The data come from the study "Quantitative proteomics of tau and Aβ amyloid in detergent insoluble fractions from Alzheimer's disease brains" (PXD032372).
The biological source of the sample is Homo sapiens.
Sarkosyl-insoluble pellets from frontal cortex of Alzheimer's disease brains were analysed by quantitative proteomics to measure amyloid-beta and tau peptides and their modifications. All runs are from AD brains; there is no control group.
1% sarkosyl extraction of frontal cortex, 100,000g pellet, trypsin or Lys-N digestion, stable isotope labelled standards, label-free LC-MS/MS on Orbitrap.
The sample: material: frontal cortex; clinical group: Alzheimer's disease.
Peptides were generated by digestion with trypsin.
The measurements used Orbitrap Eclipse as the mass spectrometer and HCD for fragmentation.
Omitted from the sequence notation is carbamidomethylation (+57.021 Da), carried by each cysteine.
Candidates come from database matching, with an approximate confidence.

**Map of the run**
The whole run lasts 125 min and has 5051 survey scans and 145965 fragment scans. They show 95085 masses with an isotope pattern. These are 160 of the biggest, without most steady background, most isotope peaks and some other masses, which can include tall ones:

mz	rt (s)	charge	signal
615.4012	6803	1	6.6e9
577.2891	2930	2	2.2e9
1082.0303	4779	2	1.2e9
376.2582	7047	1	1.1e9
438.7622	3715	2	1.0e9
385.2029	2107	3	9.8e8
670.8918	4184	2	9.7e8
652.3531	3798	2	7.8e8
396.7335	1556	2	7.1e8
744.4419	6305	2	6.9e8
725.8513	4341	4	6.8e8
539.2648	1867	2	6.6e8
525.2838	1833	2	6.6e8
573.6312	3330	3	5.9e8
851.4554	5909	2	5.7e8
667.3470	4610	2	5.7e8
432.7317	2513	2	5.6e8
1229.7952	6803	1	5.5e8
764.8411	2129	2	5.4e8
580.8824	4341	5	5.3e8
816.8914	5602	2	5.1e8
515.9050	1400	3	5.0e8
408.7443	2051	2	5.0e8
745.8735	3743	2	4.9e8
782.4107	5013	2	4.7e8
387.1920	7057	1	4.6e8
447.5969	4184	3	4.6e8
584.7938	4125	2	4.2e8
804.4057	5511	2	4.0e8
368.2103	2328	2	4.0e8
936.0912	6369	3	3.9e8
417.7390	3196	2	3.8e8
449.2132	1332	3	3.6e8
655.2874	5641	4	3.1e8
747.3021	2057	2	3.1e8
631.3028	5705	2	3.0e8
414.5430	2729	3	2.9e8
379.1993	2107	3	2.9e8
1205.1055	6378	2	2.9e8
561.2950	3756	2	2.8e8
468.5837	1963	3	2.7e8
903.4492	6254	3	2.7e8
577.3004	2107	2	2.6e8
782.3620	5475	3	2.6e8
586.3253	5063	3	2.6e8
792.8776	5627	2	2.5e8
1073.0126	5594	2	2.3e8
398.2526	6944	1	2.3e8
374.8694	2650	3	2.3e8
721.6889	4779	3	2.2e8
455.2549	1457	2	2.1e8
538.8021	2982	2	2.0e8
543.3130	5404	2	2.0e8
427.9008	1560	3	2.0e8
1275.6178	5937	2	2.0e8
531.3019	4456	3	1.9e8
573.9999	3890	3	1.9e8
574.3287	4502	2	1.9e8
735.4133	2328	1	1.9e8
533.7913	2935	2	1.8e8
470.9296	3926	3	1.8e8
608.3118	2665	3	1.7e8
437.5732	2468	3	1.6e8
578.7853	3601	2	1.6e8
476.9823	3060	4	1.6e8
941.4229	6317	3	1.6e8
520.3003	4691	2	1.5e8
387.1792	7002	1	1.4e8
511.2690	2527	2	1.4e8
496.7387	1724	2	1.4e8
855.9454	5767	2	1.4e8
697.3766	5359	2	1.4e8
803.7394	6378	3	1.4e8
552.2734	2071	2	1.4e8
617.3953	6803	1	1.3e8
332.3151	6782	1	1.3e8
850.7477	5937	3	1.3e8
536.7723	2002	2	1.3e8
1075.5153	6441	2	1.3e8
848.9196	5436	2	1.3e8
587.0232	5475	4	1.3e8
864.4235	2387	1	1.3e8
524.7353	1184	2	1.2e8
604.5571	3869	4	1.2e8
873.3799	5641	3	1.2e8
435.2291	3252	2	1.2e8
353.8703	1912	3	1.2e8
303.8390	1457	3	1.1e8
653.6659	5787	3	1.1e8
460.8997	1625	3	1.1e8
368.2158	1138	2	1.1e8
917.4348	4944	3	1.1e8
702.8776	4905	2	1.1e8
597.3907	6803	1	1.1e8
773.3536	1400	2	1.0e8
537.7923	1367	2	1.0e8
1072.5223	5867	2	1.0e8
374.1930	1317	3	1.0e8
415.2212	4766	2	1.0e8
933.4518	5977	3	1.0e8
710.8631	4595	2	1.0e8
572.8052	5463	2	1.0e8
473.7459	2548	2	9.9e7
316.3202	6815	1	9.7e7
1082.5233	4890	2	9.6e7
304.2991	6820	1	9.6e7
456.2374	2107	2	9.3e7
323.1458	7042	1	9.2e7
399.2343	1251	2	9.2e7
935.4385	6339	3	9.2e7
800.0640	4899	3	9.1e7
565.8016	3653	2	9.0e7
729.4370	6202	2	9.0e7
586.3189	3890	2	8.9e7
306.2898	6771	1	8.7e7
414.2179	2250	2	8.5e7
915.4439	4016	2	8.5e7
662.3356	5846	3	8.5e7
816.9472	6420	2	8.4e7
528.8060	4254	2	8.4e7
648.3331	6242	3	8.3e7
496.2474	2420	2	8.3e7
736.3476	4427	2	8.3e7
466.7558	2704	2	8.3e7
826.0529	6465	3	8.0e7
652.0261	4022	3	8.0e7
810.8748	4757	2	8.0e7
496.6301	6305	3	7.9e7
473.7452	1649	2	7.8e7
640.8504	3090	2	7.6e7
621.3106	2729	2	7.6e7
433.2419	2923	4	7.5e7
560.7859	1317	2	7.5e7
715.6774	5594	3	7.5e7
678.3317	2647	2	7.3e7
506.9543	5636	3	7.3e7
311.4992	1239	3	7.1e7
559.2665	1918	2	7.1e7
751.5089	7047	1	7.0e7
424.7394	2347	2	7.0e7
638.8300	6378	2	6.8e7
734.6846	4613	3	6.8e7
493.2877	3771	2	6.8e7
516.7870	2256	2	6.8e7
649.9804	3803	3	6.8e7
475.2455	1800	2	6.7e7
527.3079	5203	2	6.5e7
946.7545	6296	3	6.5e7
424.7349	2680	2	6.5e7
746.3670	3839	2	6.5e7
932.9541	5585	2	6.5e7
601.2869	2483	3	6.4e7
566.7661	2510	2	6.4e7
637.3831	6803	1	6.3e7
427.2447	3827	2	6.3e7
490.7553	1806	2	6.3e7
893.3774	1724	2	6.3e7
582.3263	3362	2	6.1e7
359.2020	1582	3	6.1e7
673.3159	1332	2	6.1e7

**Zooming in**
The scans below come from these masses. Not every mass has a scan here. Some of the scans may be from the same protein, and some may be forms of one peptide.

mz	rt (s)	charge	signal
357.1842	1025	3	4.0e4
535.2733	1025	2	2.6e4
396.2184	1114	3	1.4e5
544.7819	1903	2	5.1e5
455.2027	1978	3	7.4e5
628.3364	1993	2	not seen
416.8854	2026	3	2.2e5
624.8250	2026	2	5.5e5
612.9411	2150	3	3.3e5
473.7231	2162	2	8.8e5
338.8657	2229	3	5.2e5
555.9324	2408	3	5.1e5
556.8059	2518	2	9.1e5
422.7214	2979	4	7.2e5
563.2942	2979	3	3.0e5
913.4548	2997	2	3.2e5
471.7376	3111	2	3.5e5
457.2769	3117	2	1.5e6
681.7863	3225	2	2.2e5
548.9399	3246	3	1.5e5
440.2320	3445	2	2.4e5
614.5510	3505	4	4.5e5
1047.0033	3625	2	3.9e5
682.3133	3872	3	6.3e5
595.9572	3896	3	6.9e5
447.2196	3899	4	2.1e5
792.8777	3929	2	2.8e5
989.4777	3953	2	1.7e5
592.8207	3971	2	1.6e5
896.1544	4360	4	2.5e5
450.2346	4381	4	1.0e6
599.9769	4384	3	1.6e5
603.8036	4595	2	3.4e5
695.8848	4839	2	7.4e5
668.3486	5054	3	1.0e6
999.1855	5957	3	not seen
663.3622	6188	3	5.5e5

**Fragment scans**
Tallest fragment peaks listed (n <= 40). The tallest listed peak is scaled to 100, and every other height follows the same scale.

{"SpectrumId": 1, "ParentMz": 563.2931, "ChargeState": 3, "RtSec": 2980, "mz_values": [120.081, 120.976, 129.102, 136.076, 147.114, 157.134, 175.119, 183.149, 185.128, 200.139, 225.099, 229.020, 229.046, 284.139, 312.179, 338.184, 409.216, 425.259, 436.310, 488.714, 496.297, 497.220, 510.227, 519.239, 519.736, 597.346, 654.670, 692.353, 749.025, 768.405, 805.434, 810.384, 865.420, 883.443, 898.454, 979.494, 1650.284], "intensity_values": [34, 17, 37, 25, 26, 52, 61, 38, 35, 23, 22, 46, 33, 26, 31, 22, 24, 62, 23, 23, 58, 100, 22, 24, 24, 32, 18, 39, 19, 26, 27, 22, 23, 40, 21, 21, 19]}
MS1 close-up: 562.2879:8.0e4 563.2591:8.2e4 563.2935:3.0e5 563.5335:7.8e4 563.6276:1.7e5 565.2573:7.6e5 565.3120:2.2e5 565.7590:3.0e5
Match: ALSHPWIDGNTALHR
Confidence: 99%
Assignments: a2 = 157.134, y1 = 175.119, b2 = 185.128, int(SH) = 225.099, int(PW) = 284.139, y2 = 312.179, int(LSH) = 338.184, b4 = 409.216, y3 = 425.259, y4 = 496.297, y5 = 597.346, b6 = 692.353, y7 = 768.405, b7 = 805.434, y8-H2O = 865.420, y8 = 883.443, y9-NH3 = 979.494

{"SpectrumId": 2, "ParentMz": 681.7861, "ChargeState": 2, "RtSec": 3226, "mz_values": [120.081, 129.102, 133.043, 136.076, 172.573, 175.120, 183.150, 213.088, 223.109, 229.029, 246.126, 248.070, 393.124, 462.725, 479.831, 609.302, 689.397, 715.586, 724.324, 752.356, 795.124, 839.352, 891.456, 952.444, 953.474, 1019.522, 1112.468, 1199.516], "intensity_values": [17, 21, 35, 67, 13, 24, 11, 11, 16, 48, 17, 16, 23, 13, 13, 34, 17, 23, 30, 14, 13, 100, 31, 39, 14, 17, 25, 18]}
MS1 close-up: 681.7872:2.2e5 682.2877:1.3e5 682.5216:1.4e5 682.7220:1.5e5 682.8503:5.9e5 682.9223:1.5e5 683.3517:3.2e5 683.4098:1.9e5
Match: YSCIDDSAFER
Confidence: 99%
Assignments: F immonium = 120.081, C(cam) immonium = 133.043, Y immonium = 136.076, y1 = 175.120, a2 = 223.109, int(SC) = 248.070, b3-H2O = 393.124, y5 = 609.302, y6 = 724.324, y7 = 839.352, y8 = 952.444, y9 = 1112.468, y10 = 1199.516

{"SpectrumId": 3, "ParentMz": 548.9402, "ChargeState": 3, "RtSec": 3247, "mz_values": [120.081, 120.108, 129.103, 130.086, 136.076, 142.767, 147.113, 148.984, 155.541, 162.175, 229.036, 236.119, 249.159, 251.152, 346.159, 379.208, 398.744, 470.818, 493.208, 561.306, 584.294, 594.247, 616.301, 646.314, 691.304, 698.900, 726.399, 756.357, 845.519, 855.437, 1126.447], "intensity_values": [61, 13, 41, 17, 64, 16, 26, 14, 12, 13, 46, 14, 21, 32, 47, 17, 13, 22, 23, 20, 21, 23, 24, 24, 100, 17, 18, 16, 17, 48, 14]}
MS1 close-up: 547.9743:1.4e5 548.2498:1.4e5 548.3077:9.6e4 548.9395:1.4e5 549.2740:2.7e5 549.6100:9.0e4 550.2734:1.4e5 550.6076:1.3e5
Match: LHQVTFEVPTCEGK
Confidence: 99%
Assignments: F immonium = 120.081, y1-H2O = 129.103, y1-NH3 = 130.086, y1 = 147.113, b2 = 251.152, y6^2+ = 346.159, b3 = 379.208, y4 = 493.208, b5-H2O = 561.306, y5 = 594.247, y6 = 691.304, b6 = 726.399, b7 = 855.437

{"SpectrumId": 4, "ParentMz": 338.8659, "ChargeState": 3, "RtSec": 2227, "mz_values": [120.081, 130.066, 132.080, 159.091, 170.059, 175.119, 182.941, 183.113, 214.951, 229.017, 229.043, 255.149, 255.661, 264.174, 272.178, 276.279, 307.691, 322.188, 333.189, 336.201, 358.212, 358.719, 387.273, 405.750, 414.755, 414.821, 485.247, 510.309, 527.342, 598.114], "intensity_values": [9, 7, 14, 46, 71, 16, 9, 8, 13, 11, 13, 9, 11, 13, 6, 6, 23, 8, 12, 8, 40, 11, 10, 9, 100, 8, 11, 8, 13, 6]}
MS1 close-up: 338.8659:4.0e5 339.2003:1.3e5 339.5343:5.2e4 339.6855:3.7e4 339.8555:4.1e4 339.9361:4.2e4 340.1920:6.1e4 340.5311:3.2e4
Match: WLTSPVRR
Confidence: 99%
Assignments: W immonium = 159.091, y1 = 175.119, y4-NH3^2+ = 255.661, y4^2+ = 264.174, a2 = 272.178, y5^2+ = 307.691, p-NH3^3+ = 333.189, y6^2+ = 358.212, y7-H2O^2+ = 405.750, y7^2+ = 414.755, y4-NH3 = 510.309, y4 = 527.342

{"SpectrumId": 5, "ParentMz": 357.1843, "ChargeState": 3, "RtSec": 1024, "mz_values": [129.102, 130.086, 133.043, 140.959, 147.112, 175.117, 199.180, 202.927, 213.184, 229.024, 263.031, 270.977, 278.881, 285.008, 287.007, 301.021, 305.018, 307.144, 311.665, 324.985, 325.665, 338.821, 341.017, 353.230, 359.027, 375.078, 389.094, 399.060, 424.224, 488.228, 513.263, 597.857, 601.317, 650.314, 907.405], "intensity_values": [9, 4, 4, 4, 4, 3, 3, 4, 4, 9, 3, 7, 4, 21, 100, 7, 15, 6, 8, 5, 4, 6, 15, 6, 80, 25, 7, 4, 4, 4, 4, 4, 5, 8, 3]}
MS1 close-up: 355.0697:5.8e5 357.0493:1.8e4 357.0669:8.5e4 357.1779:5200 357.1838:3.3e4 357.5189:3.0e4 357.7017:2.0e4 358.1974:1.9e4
Match: RPVCHLCK
Confidence: 90%
Assignments: y1-H2O = 129.102, y1-NH3 = 130.086, C(cam) immonium = 133.043, y1 = 147.112, y2 = 307.144, b5^2+ = 325.665, b3 = 353.230, b4 = 513.263, b5 = 650.314

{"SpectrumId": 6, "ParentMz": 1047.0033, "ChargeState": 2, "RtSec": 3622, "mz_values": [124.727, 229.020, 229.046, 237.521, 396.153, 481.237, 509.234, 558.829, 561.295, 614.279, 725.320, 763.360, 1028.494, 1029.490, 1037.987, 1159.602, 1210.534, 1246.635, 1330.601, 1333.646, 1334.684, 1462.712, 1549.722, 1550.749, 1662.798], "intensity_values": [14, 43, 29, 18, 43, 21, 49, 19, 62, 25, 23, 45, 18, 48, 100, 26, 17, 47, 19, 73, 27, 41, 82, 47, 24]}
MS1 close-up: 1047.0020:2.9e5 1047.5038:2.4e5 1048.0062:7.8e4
Match: QGTGSLSESSIPSVSDTSTPR
Confidence: 90%
Assignments: y5 = 561.295, b7-NH3 = 614.279, y7 = 763.360, y10-H2O = 1028.494, b11-H2O = 1029.490, p-H2O^2+ = 1037.987, y11 = 1159.602, y12 = 1246.635, y13 = 1333.646, y14 = 1462.712, y15 = 1549.722, y16 = 1662.798

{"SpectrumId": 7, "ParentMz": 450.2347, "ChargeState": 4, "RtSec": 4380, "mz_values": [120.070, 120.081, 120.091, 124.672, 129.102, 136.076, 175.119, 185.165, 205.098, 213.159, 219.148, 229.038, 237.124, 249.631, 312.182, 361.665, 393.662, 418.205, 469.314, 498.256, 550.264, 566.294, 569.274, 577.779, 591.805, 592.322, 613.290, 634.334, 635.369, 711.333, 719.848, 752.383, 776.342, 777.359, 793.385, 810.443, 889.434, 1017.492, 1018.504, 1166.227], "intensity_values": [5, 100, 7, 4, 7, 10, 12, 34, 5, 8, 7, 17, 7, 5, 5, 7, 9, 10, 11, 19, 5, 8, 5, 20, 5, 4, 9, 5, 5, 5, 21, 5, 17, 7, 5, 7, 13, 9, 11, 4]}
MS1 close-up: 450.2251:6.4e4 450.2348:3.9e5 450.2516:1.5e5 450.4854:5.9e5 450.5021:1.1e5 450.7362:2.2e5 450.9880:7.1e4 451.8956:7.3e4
Match: IVFGNIHQIYDWHR
Confidence: 99%
Assignments: F immonium = 120.081, Y immonium = 136.076, y1 = 175.119, a2 = 185.165, y4^3+ = 205.098, b2 = 213.159, y3^2+ = 249.631, y2 = 312.182, int(VFGN) = 418.205, y3 = 498.256, y8-NH3^2+ = 569.274, y8^2+ = 577.779, y4 = 613.290, y11-NH3^2+ = 711.333, y11^2+ = 719.848, y5 = 776.342, y12^2+ = 793.385, y6 = 889.434, y7 = 1017.492, y7 M+1 = 1018.504

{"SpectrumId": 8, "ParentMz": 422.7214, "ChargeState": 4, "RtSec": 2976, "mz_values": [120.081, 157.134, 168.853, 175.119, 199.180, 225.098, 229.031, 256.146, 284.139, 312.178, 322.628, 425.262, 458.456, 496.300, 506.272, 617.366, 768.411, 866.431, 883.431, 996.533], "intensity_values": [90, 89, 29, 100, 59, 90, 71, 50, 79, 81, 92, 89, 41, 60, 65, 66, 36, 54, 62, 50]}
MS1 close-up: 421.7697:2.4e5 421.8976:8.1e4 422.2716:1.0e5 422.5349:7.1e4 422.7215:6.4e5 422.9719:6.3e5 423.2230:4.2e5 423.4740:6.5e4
The same neutral mass as scan 1, at another charge and at about the same time. Shared peaks include scan 1's y1, y2, y3, y4, y7 and y8.
Match: ALSHPWIDGNTALHR
Confidence: 99%
Assignments: a2 = 157.134, y1 = 175.119, int(SH) = 225.098, int(PW-CO) = 256.146, int(PW) = 284.139, y2 = 312.178, y3 = 425.262, y4 = 496.300, b5 = 506.272, y7 = 768.411, y8 = 883.431

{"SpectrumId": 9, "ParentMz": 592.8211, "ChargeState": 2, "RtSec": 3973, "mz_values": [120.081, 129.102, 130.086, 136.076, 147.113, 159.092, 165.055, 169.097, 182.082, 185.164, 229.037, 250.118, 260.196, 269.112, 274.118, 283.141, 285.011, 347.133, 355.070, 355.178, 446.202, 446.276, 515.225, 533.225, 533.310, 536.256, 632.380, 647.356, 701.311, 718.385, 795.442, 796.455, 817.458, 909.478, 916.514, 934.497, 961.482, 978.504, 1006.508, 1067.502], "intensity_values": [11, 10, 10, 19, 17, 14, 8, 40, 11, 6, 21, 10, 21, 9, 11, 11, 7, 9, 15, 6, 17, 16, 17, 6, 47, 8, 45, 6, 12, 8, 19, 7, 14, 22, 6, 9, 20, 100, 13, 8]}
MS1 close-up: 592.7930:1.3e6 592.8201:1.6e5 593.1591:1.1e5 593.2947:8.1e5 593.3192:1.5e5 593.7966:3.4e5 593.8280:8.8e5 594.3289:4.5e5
Match: KFTRNDYLK
Confidence: 70%
Assignments: F immonium = 120.081, y1-H2O = 129.102, y1-NH3 = 130.086, Y immonium = 136.076, y1 = 147.113, y2 = 260.196, b5 = 647.356, y7 = 909.478

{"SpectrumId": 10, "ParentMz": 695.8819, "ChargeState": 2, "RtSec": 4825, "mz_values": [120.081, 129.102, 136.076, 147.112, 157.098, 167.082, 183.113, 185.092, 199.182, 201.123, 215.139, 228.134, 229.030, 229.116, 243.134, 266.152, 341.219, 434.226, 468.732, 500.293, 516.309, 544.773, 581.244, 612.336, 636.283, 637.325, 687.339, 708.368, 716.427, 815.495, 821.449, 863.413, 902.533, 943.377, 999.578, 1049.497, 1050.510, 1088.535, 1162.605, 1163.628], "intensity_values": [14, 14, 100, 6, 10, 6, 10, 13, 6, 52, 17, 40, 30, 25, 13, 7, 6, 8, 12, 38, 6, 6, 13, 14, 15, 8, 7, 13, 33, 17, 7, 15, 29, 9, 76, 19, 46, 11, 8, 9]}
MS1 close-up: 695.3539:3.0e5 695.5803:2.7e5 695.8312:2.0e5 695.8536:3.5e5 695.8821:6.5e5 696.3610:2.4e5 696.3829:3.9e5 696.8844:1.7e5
Match: DIYPSVSLQIQK
Confidence: 99%
Assignments: y1-H2O = 129.102, Y immonium = 136.076, y1 = 147.112, int(PS-CO) = 157.098, int(PS-H2O) = 167.082, int(PS) = 185.092, a2 = 201.123, b2 = 229.116, y9^2+ = 500.293, y4 = 516.309, int(PSVSLQ) = 612.336, y6 = 716.427, y7 = 815.495, y8 = 902.533, y9 = 999.578

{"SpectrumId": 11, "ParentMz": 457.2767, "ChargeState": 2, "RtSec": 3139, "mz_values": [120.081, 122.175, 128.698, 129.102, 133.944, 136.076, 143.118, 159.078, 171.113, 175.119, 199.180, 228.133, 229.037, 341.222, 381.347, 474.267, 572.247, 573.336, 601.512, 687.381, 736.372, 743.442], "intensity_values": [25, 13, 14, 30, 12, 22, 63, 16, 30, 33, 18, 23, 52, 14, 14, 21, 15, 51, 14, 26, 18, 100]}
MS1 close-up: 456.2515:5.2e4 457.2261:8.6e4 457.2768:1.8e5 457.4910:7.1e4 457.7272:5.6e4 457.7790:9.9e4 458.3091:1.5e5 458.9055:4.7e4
Match: AVGIVGIER
Confidence: 99%
Assignments: a2 = 143.118, b2 = 171.113, y1 = 175.119, b3 = 228.133, b4 = 341.222, y4 = 474.267, y5 = 573.336, y7 = 743.442

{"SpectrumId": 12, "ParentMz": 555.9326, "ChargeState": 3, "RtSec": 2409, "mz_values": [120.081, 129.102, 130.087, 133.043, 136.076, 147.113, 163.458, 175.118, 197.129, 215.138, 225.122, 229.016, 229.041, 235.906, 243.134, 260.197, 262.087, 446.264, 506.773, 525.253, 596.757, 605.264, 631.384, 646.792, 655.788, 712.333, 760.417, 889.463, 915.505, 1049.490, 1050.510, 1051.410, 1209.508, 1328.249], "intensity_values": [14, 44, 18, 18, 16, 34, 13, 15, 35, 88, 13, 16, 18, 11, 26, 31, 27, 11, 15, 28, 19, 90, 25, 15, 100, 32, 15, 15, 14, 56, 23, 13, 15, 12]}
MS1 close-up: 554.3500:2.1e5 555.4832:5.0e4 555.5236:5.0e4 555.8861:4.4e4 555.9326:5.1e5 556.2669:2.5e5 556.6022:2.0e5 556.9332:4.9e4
Match: ELLTCCEEGKGELK
Confidence: 50%
Not ruled out: ELLTCCEEGKGEIK (confidence 50%)
Leucine and isoleucine cannot be told apart here.
Assignments for the leading candidate: y1-H2O = 129.102, y1-NH3 = 130.087, C(cam) immonium = 133.043, y1 = 147.113, a2 = 215.138, b2-H2O = 225.122, b2 = 243.134, y2 = 260.197, int(TC) = 262.087, y4 = 446.264, y9^2+ = 525.253, y10-NH3^2+ = 596.757, y10^2+ = 605.264, y6 = 631.384, y11-H2O^2+ = 646.792, y11^2+ = 655.788, y12^2+ = 712.333, y7 = 760.417, y8 = 889.463, y9 = 1049.490, y10 = 1209.508

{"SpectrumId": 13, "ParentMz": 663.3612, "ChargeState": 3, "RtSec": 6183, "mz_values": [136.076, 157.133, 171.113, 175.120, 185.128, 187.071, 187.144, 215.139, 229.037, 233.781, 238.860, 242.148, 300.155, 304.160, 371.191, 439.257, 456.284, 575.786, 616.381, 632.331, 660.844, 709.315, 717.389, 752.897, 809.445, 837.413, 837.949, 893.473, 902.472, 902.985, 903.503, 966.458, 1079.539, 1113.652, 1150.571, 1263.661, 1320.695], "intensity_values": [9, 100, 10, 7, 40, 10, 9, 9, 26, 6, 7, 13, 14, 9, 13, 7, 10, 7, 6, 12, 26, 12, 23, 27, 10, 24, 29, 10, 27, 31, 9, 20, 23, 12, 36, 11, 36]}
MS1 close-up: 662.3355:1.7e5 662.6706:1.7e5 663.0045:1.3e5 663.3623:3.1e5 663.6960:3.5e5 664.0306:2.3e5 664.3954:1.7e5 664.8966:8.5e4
Match: AIEGLALGLALEKFEEER
Confidence: 99%
Assignments: a2 = 157.133, int(GL) = 171.113, y1 = 175.120, b2 = 185.128, int(EG) = 187.071, int(GLA) = 242.148, int(IEG) = 300.155, y2 = 304.160, b4 = 371.191, y9^2+ = 575.786, y10^2+ = 632.331, y11^2+ = 660.844, y5 = 709.315, y12^2+ = 717.389, y13^2+ = 752.897, y14^2+ = 809.445, y6 = 837.413, y15^2+ = 837.949, y16-H2O^2+ = 893.473, y16^2+ = 902.472, y7 = 966.458, y8 = 1079.539, y9 = 1150.571, y10 = 1263.661, y11 = 1320.695

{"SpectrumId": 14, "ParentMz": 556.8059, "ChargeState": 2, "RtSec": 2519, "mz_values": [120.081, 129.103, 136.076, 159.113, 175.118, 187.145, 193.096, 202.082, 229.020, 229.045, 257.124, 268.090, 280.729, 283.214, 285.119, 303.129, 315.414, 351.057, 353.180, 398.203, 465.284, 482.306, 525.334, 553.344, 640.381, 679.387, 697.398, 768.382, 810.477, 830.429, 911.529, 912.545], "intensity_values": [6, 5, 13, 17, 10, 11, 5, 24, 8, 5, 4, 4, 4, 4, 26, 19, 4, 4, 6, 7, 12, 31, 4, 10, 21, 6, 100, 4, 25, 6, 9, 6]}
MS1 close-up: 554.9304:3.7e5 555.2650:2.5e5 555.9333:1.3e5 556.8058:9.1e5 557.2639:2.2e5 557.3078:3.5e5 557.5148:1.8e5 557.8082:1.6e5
Match: SNTIGSAPPLR
Confidence: 99%
Assignments: y1 = 175.118, b2 = 202.082, b3-H2O = 285.119, b3 = 303.129, int(SAPP) = 353.180, b4-H2O = 398.203, y4-NH3 = 465.284, y4 = 482.306, y5 = 553.344, y6 = 640.381, y7-H2O = 679.387, y7 = 697.398, y8 = 810.477, y9 = 911.529

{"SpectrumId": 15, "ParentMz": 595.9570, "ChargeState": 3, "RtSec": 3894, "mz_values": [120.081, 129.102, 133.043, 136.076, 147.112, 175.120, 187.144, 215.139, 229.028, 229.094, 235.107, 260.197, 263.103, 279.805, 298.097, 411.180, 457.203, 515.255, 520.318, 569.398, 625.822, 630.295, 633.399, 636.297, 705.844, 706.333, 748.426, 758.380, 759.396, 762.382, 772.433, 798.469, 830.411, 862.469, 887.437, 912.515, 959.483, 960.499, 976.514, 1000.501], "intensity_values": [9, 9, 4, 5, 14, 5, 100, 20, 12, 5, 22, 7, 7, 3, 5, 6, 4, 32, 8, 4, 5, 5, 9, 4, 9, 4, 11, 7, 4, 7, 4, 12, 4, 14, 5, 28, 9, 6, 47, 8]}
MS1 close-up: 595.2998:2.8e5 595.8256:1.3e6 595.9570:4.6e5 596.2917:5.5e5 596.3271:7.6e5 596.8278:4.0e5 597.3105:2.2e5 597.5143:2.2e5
Match: DFICHLLEKDPNER
Confidence: 99%
Assignments: F immonium = 120.081, C(cam) immonium = 133.043, y1 = 175.120, a2 = 235.107, b2 = 263.103, int(ICH) = 411.180, y4 = 515.255, y10^2+ = 625.822, y5 = 630.295, b10^2+ = 636.297, y11^2+ = 705.844, y6 = 758.380, y12^2+ = 762.382, y7 = 887.437, y8 = 1000.501
Probable second peptide in the scan: TLNNDIM[+15.9949]LIK (2+, m/z 595.83): y1 = 147.112, b2 = 215.139, y2 = 260.197, y4 = 520.318, y5 = 633.399, y6 = 748.426, y7 = 862.469, y8 = 976.514

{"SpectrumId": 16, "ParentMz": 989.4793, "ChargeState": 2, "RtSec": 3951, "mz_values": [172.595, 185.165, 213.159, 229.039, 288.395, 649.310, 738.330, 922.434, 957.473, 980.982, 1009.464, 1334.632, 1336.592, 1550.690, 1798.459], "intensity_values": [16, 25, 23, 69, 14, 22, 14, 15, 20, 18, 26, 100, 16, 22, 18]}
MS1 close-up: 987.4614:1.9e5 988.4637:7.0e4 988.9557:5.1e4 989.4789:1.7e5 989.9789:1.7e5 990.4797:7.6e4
Match: VISQSEPDLSCITANTDK
Confidence: 90%
Assignments: a2 = 185.165, b2 = 213.159, y6 = 649.310, y8 = 922.434, y9 = 1009.464, y12 = 1334.632, y14 = 1550.690

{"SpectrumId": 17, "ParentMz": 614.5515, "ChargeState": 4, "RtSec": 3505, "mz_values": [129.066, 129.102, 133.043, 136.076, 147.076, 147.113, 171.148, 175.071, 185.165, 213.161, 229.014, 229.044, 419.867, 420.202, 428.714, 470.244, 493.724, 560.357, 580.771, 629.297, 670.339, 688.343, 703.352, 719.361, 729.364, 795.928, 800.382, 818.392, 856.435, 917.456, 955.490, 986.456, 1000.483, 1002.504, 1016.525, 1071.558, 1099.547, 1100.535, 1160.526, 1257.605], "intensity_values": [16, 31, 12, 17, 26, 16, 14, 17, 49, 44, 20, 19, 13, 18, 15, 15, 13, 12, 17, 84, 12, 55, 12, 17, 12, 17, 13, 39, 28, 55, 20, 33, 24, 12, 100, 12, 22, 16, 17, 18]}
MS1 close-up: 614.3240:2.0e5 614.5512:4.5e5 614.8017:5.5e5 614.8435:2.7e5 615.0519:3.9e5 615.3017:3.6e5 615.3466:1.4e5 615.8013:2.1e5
Match: TTDRSPAAEGLVPCGSLCIAHSR
Confidence: 90%
Assignments: C(cam) immonium = 133.043, y11^3+ = 419.867, y11^3+ M+1 = 420.202, y4 = 470.244, b10^2+ = 493.724, y10^2+ = 580.771, y11^2+ = 629.297, b7 = 729.364, b8 = 800.382, y7 = 856.435, b10 = 986.456, y9 = 1000.483, b11 = 1099.547, y10 = 1160.526, y11 = 1257.605

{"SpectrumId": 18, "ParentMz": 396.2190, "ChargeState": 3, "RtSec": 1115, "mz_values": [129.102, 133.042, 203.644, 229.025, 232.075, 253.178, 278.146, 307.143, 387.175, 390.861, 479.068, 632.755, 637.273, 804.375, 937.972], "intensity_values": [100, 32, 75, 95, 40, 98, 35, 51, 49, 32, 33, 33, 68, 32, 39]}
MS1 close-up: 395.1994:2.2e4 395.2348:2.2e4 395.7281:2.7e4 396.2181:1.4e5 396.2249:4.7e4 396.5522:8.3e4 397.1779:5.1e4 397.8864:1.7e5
Match: KKPPVCAVCK
Confidence: 90%
Assignments: b2^2+ = 129.102, C(cam) immonium = 133.042, y2 = 307.143, y5 = 637.273

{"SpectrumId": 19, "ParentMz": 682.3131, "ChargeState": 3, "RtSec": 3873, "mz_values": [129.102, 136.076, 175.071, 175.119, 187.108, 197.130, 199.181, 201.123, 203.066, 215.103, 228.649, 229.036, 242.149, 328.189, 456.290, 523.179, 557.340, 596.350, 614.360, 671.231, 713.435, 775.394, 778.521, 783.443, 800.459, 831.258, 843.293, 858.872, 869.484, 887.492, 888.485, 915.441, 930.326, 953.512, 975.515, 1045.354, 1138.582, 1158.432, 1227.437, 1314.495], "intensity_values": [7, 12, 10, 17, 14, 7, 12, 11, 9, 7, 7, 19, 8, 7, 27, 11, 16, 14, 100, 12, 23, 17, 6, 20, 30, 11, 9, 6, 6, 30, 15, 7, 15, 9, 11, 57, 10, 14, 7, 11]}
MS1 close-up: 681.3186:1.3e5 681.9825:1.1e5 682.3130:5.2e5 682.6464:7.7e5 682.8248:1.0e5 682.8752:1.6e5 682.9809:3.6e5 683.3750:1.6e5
Match: DSSDEHCVDISSVGTPLAR
Confidence: 99%
Assignments: a2 = 175.071, y1 = 175.119, int(SV) = 187.108, int(IS) = 201.123, b2 = 203.066, int(VD) = 215.103, y4^2+ = 228.649, int(VDI) = 328.189, y4 = 456.290, b9^2+ = 523.179, y5 = 557.340, y6-H2O = 596.350, y6 = 614.360, b6 = 671.231, y7 = 713.435, y8-NH3 = 783.443, y8 = 800.459, b7 = 831.258, y9-H2O = 869.484, y9 = 887.492, b8 = 930.326, b9 = 1045.354, b10 = 1158.432, b12-H2O = 1314.495

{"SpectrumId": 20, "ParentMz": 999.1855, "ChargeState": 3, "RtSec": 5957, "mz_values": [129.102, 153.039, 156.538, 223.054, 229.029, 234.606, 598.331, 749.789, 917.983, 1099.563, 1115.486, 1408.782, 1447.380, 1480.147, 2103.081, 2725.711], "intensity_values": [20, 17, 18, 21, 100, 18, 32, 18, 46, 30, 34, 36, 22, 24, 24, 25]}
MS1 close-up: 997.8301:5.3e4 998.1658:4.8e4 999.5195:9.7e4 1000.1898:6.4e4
Match: ATTESTSVTVAIPDVDPLVDSTVVHISNK
Confidence: 60%
Assignments: y1-H2O = 129.102, y5 = 598.331, y17^2+ = 917.983, y10 = 1099.563, y13 = 1408.782

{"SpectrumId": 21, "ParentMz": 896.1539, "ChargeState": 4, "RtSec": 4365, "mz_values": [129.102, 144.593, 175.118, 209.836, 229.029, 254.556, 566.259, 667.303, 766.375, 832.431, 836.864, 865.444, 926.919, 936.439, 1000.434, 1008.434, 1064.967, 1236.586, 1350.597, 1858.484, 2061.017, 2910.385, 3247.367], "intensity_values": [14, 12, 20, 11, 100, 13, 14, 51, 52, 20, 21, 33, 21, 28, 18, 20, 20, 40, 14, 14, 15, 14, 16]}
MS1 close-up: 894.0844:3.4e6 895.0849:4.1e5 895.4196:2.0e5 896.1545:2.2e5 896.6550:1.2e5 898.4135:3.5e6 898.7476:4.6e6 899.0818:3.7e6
Match: EPPWLARPCHGNCDPTQQEAGGGEAVVTFEDR as its M+1 isotope
Confidence: 50%
Assignments: y1 = 175.118, y4 = 566.259, y5 = 667.303, y6 = 766.375, b14-H2O^2+ = 836.864, y7 = 865.444, b17-NH3^2+ = 1000.434, y12 = 1236.586

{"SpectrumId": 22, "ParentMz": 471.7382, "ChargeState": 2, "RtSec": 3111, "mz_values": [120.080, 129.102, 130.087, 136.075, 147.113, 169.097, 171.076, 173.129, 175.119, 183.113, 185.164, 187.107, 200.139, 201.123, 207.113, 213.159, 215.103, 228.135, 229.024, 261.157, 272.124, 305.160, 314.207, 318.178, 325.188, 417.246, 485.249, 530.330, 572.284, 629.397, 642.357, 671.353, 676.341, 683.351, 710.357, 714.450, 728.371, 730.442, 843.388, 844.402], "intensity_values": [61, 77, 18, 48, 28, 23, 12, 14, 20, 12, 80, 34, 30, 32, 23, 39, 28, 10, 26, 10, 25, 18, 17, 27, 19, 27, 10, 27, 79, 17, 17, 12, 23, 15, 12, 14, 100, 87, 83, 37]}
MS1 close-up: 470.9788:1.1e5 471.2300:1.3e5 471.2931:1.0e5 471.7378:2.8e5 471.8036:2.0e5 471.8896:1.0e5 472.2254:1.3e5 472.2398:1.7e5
Match: VDGVSYFR
Confidence: 99%
Assignments: F immonium = 120.080, Y immonium = 136.075, y1 = 175.119, a2 = 187.107, b2 = 215.103, b3 = 272.124, y2-NH3 = 305.160, y3 = 485.249, y4 = 572.284, y5 = 671.353, y6-H2O = 710.357, y6 = 728.371
Probable second peptide in the scan: VITVLVGNK (2+, m/z 471.80): y1 = 147.113, b2 = 213.159, y2 = 261.157, b3 = 314.207, y3 = 318.178, y4 = 417.246, y5 = 530.330, y6 = 629.397, y7 = 730.442

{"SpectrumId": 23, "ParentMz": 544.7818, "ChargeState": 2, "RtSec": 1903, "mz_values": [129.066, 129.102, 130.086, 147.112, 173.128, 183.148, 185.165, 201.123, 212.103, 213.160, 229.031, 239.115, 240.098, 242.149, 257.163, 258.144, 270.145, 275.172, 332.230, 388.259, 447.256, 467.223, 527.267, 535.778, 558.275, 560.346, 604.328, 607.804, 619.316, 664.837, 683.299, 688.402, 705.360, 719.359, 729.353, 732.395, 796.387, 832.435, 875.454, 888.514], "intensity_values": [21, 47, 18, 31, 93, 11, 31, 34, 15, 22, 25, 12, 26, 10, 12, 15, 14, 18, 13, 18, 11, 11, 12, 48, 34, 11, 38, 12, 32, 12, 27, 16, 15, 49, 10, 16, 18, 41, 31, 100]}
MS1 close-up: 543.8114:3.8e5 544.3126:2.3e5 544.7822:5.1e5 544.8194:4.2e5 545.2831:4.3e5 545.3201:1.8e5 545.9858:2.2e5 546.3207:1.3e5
Match: QQLDSELQK
Confidence: 99%
Assignments: y1-H2O = 129.102, y1-NH3 = 130.086, y1 = 147.112, b2-H2O = 239.115, b2-NH3 = 240.098, y2-NH3 = 258.144, y2 = 275.172, y3 = 388.259, b4-H2O = 467.223, p-H2O^2+ = 535.778, y5 = 604.328, b6-H2O = 683.299, y6 = 719.359, b7-H2O = 796.387, y7 = 832.435

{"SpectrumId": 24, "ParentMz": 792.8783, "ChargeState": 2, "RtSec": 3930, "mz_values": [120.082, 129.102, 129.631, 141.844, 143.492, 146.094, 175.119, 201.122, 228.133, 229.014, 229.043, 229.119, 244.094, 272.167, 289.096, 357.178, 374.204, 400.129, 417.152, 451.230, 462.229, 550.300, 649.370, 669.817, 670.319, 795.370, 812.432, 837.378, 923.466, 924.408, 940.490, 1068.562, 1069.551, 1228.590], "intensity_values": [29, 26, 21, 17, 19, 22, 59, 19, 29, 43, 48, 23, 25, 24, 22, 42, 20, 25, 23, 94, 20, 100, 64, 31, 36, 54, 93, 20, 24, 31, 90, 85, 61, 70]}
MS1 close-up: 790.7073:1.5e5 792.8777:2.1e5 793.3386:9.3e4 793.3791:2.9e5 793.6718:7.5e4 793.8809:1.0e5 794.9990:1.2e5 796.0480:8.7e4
Match: LDQCQQYVVFER
Confidence: 99%
Assignments: F immonium = 120.082, y1 = 175.119, a2 = 201.122, b2 = 229.119, int(DQ) = 244.094, int(QC) = 289.096, b3 = 357.178, y3 = 451.230, y4 = 550.300, y5 = 649.370, y10-H2O^2+ = 669.817, y10-NH3^2+ = 670.319, y6 = 812.432, y7-NH3 = 923.466, y7 = 940.490, y8 = 1068.562, y9 = 1228.590

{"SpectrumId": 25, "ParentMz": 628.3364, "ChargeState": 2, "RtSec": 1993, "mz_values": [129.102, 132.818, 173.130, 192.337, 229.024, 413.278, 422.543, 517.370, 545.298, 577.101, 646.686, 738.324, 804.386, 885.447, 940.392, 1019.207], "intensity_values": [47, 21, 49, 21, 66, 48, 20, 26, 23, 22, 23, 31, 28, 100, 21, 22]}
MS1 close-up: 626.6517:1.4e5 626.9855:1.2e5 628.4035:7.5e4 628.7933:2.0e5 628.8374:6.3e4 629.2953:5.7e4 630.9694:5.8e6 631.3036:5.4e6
Match: KELPQDLEGAR
Confidence: 60%
Assignments: y5 = 545.298, y8 = 885.447

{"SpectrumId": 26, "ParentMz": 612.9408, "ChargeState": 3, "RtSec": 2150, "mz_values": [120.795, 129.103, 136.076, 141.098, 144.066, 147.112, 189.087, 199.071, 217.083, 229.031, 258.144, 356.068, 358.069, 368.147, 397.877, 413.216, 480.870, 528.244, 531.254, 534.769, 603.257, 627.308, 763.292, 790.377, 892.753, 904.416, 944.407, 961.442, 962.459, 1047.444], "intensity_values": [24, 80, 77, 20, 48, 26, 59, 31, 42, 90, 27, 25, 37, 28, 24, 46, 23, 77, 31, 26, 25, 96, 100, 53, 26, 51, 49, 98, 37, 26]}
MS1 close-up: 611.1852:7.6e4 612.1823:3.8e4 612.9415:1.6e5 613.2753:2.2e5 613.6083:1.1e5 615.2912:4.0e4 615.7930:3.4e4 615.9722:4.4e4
Match: DTEKECIGNYVDHEK
Confidence: 99%
Assignments: y1-H2O = 129.103, Y immonium = 136.076, y1 = 147.112, a2 = 189.087, b2-H2O = 199.071, b2 = 217.083, y2-H2O = 258.144, y3 = 413.216, y4 = 528.244, b5 = 603.257, y5 = 627.308, b6 = 763.292, y6 = 790.377, y7 = 904.416, y8-NH3 = 944.407, y8 = 961.442, b9 = 1047.444

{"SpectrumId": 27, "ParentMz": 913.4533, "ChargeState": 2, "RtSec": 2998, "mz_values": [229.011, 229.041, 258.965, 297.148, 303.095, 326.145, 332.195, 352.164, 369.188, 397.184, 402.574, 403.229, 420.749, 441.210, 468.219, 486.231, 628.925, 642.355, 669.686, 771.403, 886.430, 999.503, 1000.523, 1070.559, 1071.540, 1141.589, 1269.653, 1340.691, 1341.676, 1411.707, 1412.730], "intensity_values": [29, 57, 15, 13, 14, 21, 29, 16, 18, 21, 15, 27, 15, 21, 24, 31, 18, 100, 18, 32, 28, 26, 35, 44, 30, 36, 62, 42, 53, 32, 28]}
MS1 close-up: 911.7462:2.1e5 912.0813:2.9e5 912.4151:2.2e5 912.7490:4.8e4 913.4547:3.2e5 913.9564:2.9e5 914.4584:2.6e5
Match: GAGSAAAAGAAALDEPAAAGQK
Confidence: 99%
Assignments: b5-H2O = 326.145, y3 = 332.195, b6-H2O = 397.184, y4 = 403.229, b7-H2O = 468.219, b7 = 486.231, y7 = 642.355, y8 = 771.403, y9 = 886.430, y10 = 999.503, y11 = 1070.559, y12 = 1141.589, y14 = 1269.653, y15 = 1340.691, y16 = 1411.707

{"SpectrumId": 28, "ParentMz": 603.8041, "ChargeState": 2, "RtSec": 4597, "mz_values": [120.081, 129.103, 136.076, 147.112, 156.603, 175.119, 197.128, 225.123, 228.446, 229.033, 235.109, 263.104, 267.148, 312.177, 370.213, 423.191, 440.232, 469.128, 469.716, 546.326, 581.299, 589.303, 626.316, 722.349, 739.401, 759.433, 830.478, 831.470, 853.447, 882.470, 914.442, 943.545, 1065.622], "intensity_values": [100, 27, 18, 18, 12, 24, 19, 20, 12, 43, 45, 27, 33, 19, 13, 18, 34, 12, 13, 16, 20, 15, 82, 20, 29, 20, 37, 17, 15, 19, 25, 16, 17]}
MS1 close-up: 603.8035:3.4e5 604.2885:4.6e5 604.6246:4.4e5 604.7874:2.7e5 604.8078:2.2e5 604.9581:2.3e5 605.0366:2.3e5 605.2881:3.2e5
Match: [-17.0265]-QLENIWQHR
Confidence: 99%
Assignments: y1 = 175.119, a2 = 197.128, b2 = 225.123, y2 = 312.177, y3 = 440.232, b5 = 581.299, y4 = 626.316, y5 = 739.401, y6 = 853.447

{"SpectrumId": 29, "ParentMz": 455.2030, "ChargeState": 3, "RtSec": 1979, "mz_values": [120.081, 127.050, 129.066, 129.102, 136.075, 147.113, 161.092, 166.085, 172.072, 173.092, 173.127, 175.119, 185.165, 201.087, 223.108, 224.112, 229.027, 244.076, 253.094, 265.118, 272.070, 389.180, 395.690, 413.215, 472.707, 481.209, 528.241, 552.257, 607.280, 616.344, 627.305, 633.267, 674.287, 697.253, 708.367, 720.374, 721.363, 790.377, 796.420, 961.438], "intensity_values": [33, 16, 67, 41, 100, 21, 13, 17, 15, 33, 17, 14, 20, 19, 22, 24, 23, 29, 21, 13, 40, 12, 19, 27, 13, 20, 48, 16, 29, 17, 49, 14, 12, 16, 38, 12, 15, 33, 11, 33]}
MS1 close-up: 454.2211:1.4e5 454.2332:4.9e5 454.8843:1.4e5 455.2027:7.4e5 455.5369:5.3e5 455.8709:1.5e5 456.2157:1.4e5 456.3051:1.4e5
Against scan 26, this peptide measures about 473.21 Da lighter. The peaks in common include scan 26's y1, y3, y4, y5, y6 and y8.
Match: ECIGNYVDHEK
Confidence: 99%
Assignments: y1-H2O = 129.102, Y immonium = 136.075, y1 = 147.113, b2-H2O = 272.070, y6^2+ = 395.690, y3 = 413.215, y8-NH3^2+ = 472.707, y4 = 528.241, y5 = 627.305, y6 = 790.377, y8 = 961.438

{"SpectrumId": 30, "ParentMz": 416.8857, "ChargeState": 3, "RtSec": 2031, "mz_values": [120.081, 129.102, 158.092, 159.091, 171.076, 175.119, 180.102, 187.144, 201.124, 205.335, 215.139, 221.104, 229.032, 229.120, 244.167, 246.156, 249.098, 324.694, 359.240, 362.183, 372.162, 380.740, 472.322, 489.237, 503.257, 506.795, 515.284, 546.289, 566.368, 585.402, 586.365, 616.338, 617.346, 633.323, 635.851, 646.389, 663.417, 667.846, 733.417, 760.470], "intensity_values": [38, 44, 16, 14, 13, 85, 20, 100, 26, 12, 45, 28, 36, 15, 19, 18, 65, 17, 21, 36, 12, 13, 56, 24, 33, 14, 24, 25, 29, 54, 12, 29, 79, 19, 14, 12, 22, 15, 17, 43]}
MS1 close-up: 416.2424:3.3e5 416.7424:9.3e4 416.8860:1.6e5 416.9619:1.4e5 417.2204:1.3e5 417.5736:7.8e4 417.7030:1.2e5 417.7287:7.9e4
Match: KASLDTSELER
Confidence: 90%
Assignments: y1-NH3 = 158.092, y1 = 175.119, b5 = 515.284, y4 = 546.289, b6 = 616.338, y5 = 633.323

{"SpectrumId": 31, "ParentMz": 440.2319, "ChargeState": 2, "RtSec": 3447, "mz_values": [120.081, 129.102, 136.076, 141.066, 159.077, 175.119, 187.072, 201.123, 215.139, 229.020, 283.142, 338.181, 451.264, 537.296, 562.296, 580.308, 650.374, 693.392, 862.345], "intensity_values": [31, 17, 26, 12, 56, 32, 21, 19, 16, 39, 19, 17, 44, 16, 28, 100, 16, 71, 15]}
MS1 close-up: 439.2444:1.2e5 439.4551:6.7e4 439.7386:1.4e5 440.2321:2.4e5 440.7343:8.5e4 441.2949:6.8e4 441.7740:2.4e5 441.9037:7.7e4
Match: DALELYR
Confidence: 98%
Assignments: Y immonium = 136.076, a2 = 159.077, y1 = 175.119, b2 = 187.072, y2 = 338.181, y3 = 451.264, y4-H2O = 562.296, y4 = 580.308, y5 = 693.392

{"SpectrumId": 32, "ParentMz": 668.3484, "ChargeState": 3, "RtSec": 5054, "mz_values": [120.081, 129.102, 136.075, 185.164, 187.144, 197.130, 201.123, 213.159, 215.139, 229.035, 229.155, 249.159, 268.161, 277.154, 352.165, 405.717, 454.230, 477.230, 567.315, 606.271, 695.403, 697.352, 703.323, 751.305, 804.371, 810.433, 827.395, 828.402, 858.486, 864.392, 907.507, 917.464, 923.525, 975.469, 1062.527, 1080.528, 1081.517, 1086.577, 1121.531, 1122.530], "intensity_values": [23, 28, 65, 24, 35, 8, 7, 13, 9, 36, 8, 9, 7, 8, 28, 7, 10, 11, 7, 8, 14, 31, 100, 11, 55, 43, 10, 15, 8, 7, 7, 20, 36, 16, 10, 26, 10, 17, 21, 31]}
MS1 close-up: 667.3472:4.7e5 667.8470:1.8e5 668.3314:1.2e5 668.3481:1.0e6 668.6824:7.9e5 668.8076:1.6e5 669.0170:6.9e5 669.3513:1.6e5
Match: DLKPENLLYLTPEENSK
Confidence: 99%
Assignments: y1-H2O = 129.102, Y immonium = 136.075, int(LT-CO) = 187.144, int(LT-H2O) = 197.130, a2 = 201.123, int(LT) = 215.139, int(LY-CO) = 249.159, int(LY) = 277.154, y6^2+ = 352.165, b7^2+ = 405.717, int(PENL) = 454.230, y4 = 477.230, int(PENLL) = 567.315, y5 = 606.271, b6 = 697.352, y6 = 703.323, y7 = 804.371, b7 = 810.433, y8 = 917.464, b8 = 923.525, y9 = 1080.528, b9 = 1086.577

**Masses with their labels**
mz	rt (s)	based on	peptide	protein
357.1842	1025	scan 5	RPVCHLCK	TRIM36
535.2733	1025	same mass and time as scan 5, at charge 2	RPVCHLCK	TRIM36
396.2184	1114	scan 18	KKPPVCAVCK	TNS2
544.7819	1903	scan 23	QQLDSELQK	CACNA1E
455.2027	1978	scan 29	ECIGNYVDHEK	CACNA1E
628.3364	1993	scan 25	KELPQDLEGAR (uncertain)	TRIO, if the peptide is right
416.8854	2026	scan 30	KASLDTSELER	TRIO
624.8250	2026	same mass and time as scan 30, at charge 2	KASLDTSELER	TRIO
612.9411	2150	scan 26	DTEKECIGNYVDHEK	CACNA1E
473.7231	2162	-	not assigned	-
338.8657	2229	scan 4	WLTSPVRR	TRIO (or a close relative)
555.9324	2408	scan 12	ELLTCCEEGKGELK (I or L uncertain)	TRIO (or a close relative)
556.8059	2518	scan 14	SNTIGSAPPLR	CACNA1E
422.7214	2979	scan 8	ALSHPWIDGNTALHR	CAMK1G
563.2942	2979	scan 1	ALSHPWIDGNTALHR	CAMK1G
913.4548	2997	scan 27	GAGSAAAAGAAALDEPAAAGQK	DGKI
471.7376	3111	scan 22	VDGVSYFR	CACNA1E
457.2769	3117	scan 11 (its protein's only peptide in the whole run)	AVGIVGIER	VPS36 (rests on one peptide)
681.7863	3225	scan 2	YSCIDDSAFER	PCIF1
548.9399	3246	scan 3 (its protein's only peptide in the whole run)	LHQVTFEVPTCEGK	SYNPR (rests on one peptide)
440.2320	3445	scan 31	DALELYR	DGKI (or a close relative)
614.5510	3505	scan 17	TTDRSPAAEGLVPCGSLCIAHSR	TRIO
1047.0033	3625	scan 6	QGTGSLSESSIPSVSDTSTPR	CACNA1E
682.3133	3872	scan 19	DSSDEHCVDISSVGTPLAR	CACNA1E
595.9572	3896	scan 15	DFICHLLEKDPNER	CAMK1G
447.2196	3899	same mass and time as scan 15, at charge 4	DFICHLLEKDPNER	CAMK1G
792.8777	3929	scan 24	LDQCQQYVVFER	TRIO (or a close relative)
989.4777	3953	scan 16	VISQSEPDLSCITANTDK	CACNA1E
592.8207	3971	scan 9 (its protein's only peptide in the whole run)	KFTRNDYLK (uncertain)	PRDM5, if the peptide is right (rests on one peptide)
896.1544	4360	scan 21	EPPWLARPCHGNCDPTQQEAGGGEAVVTFEDR as its M+1 isotope (uncertain)	CACNA1E, if the peptide is right
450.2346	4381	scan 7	IVFGNIHQIYDWHR	TRIO
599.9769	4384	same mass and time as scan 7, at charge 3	IVFGNIHQIYDWHR	TRIO
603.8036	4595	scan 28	[-17.0265]-QLENIWQHR	TRIO
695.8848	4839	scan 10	DIYPSVSLQIQK	CAMK1G
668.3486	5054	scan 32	DLKPENLLYLTPEENSK	CAMK1G
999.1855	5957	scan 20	ATTESTSVTVAIPDVDPLVDSTVVHISNK (uncertain)	CACNA1E, if the peptide is right
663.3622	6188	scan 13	AIEGLALGLALEKFEEER	CACNA1E

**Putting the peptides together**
- Scans 1, 8, 10, 15 and 32: 4 peptides of Calcium/calmodulin-dependent protein kinase type 1G (CAMK1G, Q96NX5). These scans cover residues 143-159, 252-265 and 271-297 of its 476 residues.
- Scans 4, 7, 12, 17, 24, 28 and 30: 7 peptides of Triple functional domain protein (TRIO, O75962). These scans cover residues 550-558, 1134-1145, 1438-1451, 1700-1722, 1776-1783, 2014-2027 and 2120-2130 of its 3097 residues. 3 of the peptides could also come from a close relative. Scan 25 may belong here too.
- Scans 6, 13, 14, 16, 19, 22, 23, 26 and 29: 9 peptides of Voltage-dependent R-type calcium channel subunit alpha-1E (CACNA1E, Q15878). These scans cover residues 426-444, 452-459, 832-849, 1045-1062, 1324-1338, 1829-1837, 2133-2153 and 2263-2273 of its 2313 residues. Scans 20 and 21 may belong here too.
- Scans 27 and 31: 2 peptides of Diacylglycerol kinase iota (DGKI, O75912). These scans cover residues 91-112 and 416-422 of its 1057 residues. 1 of the peptides could also come from a close relative.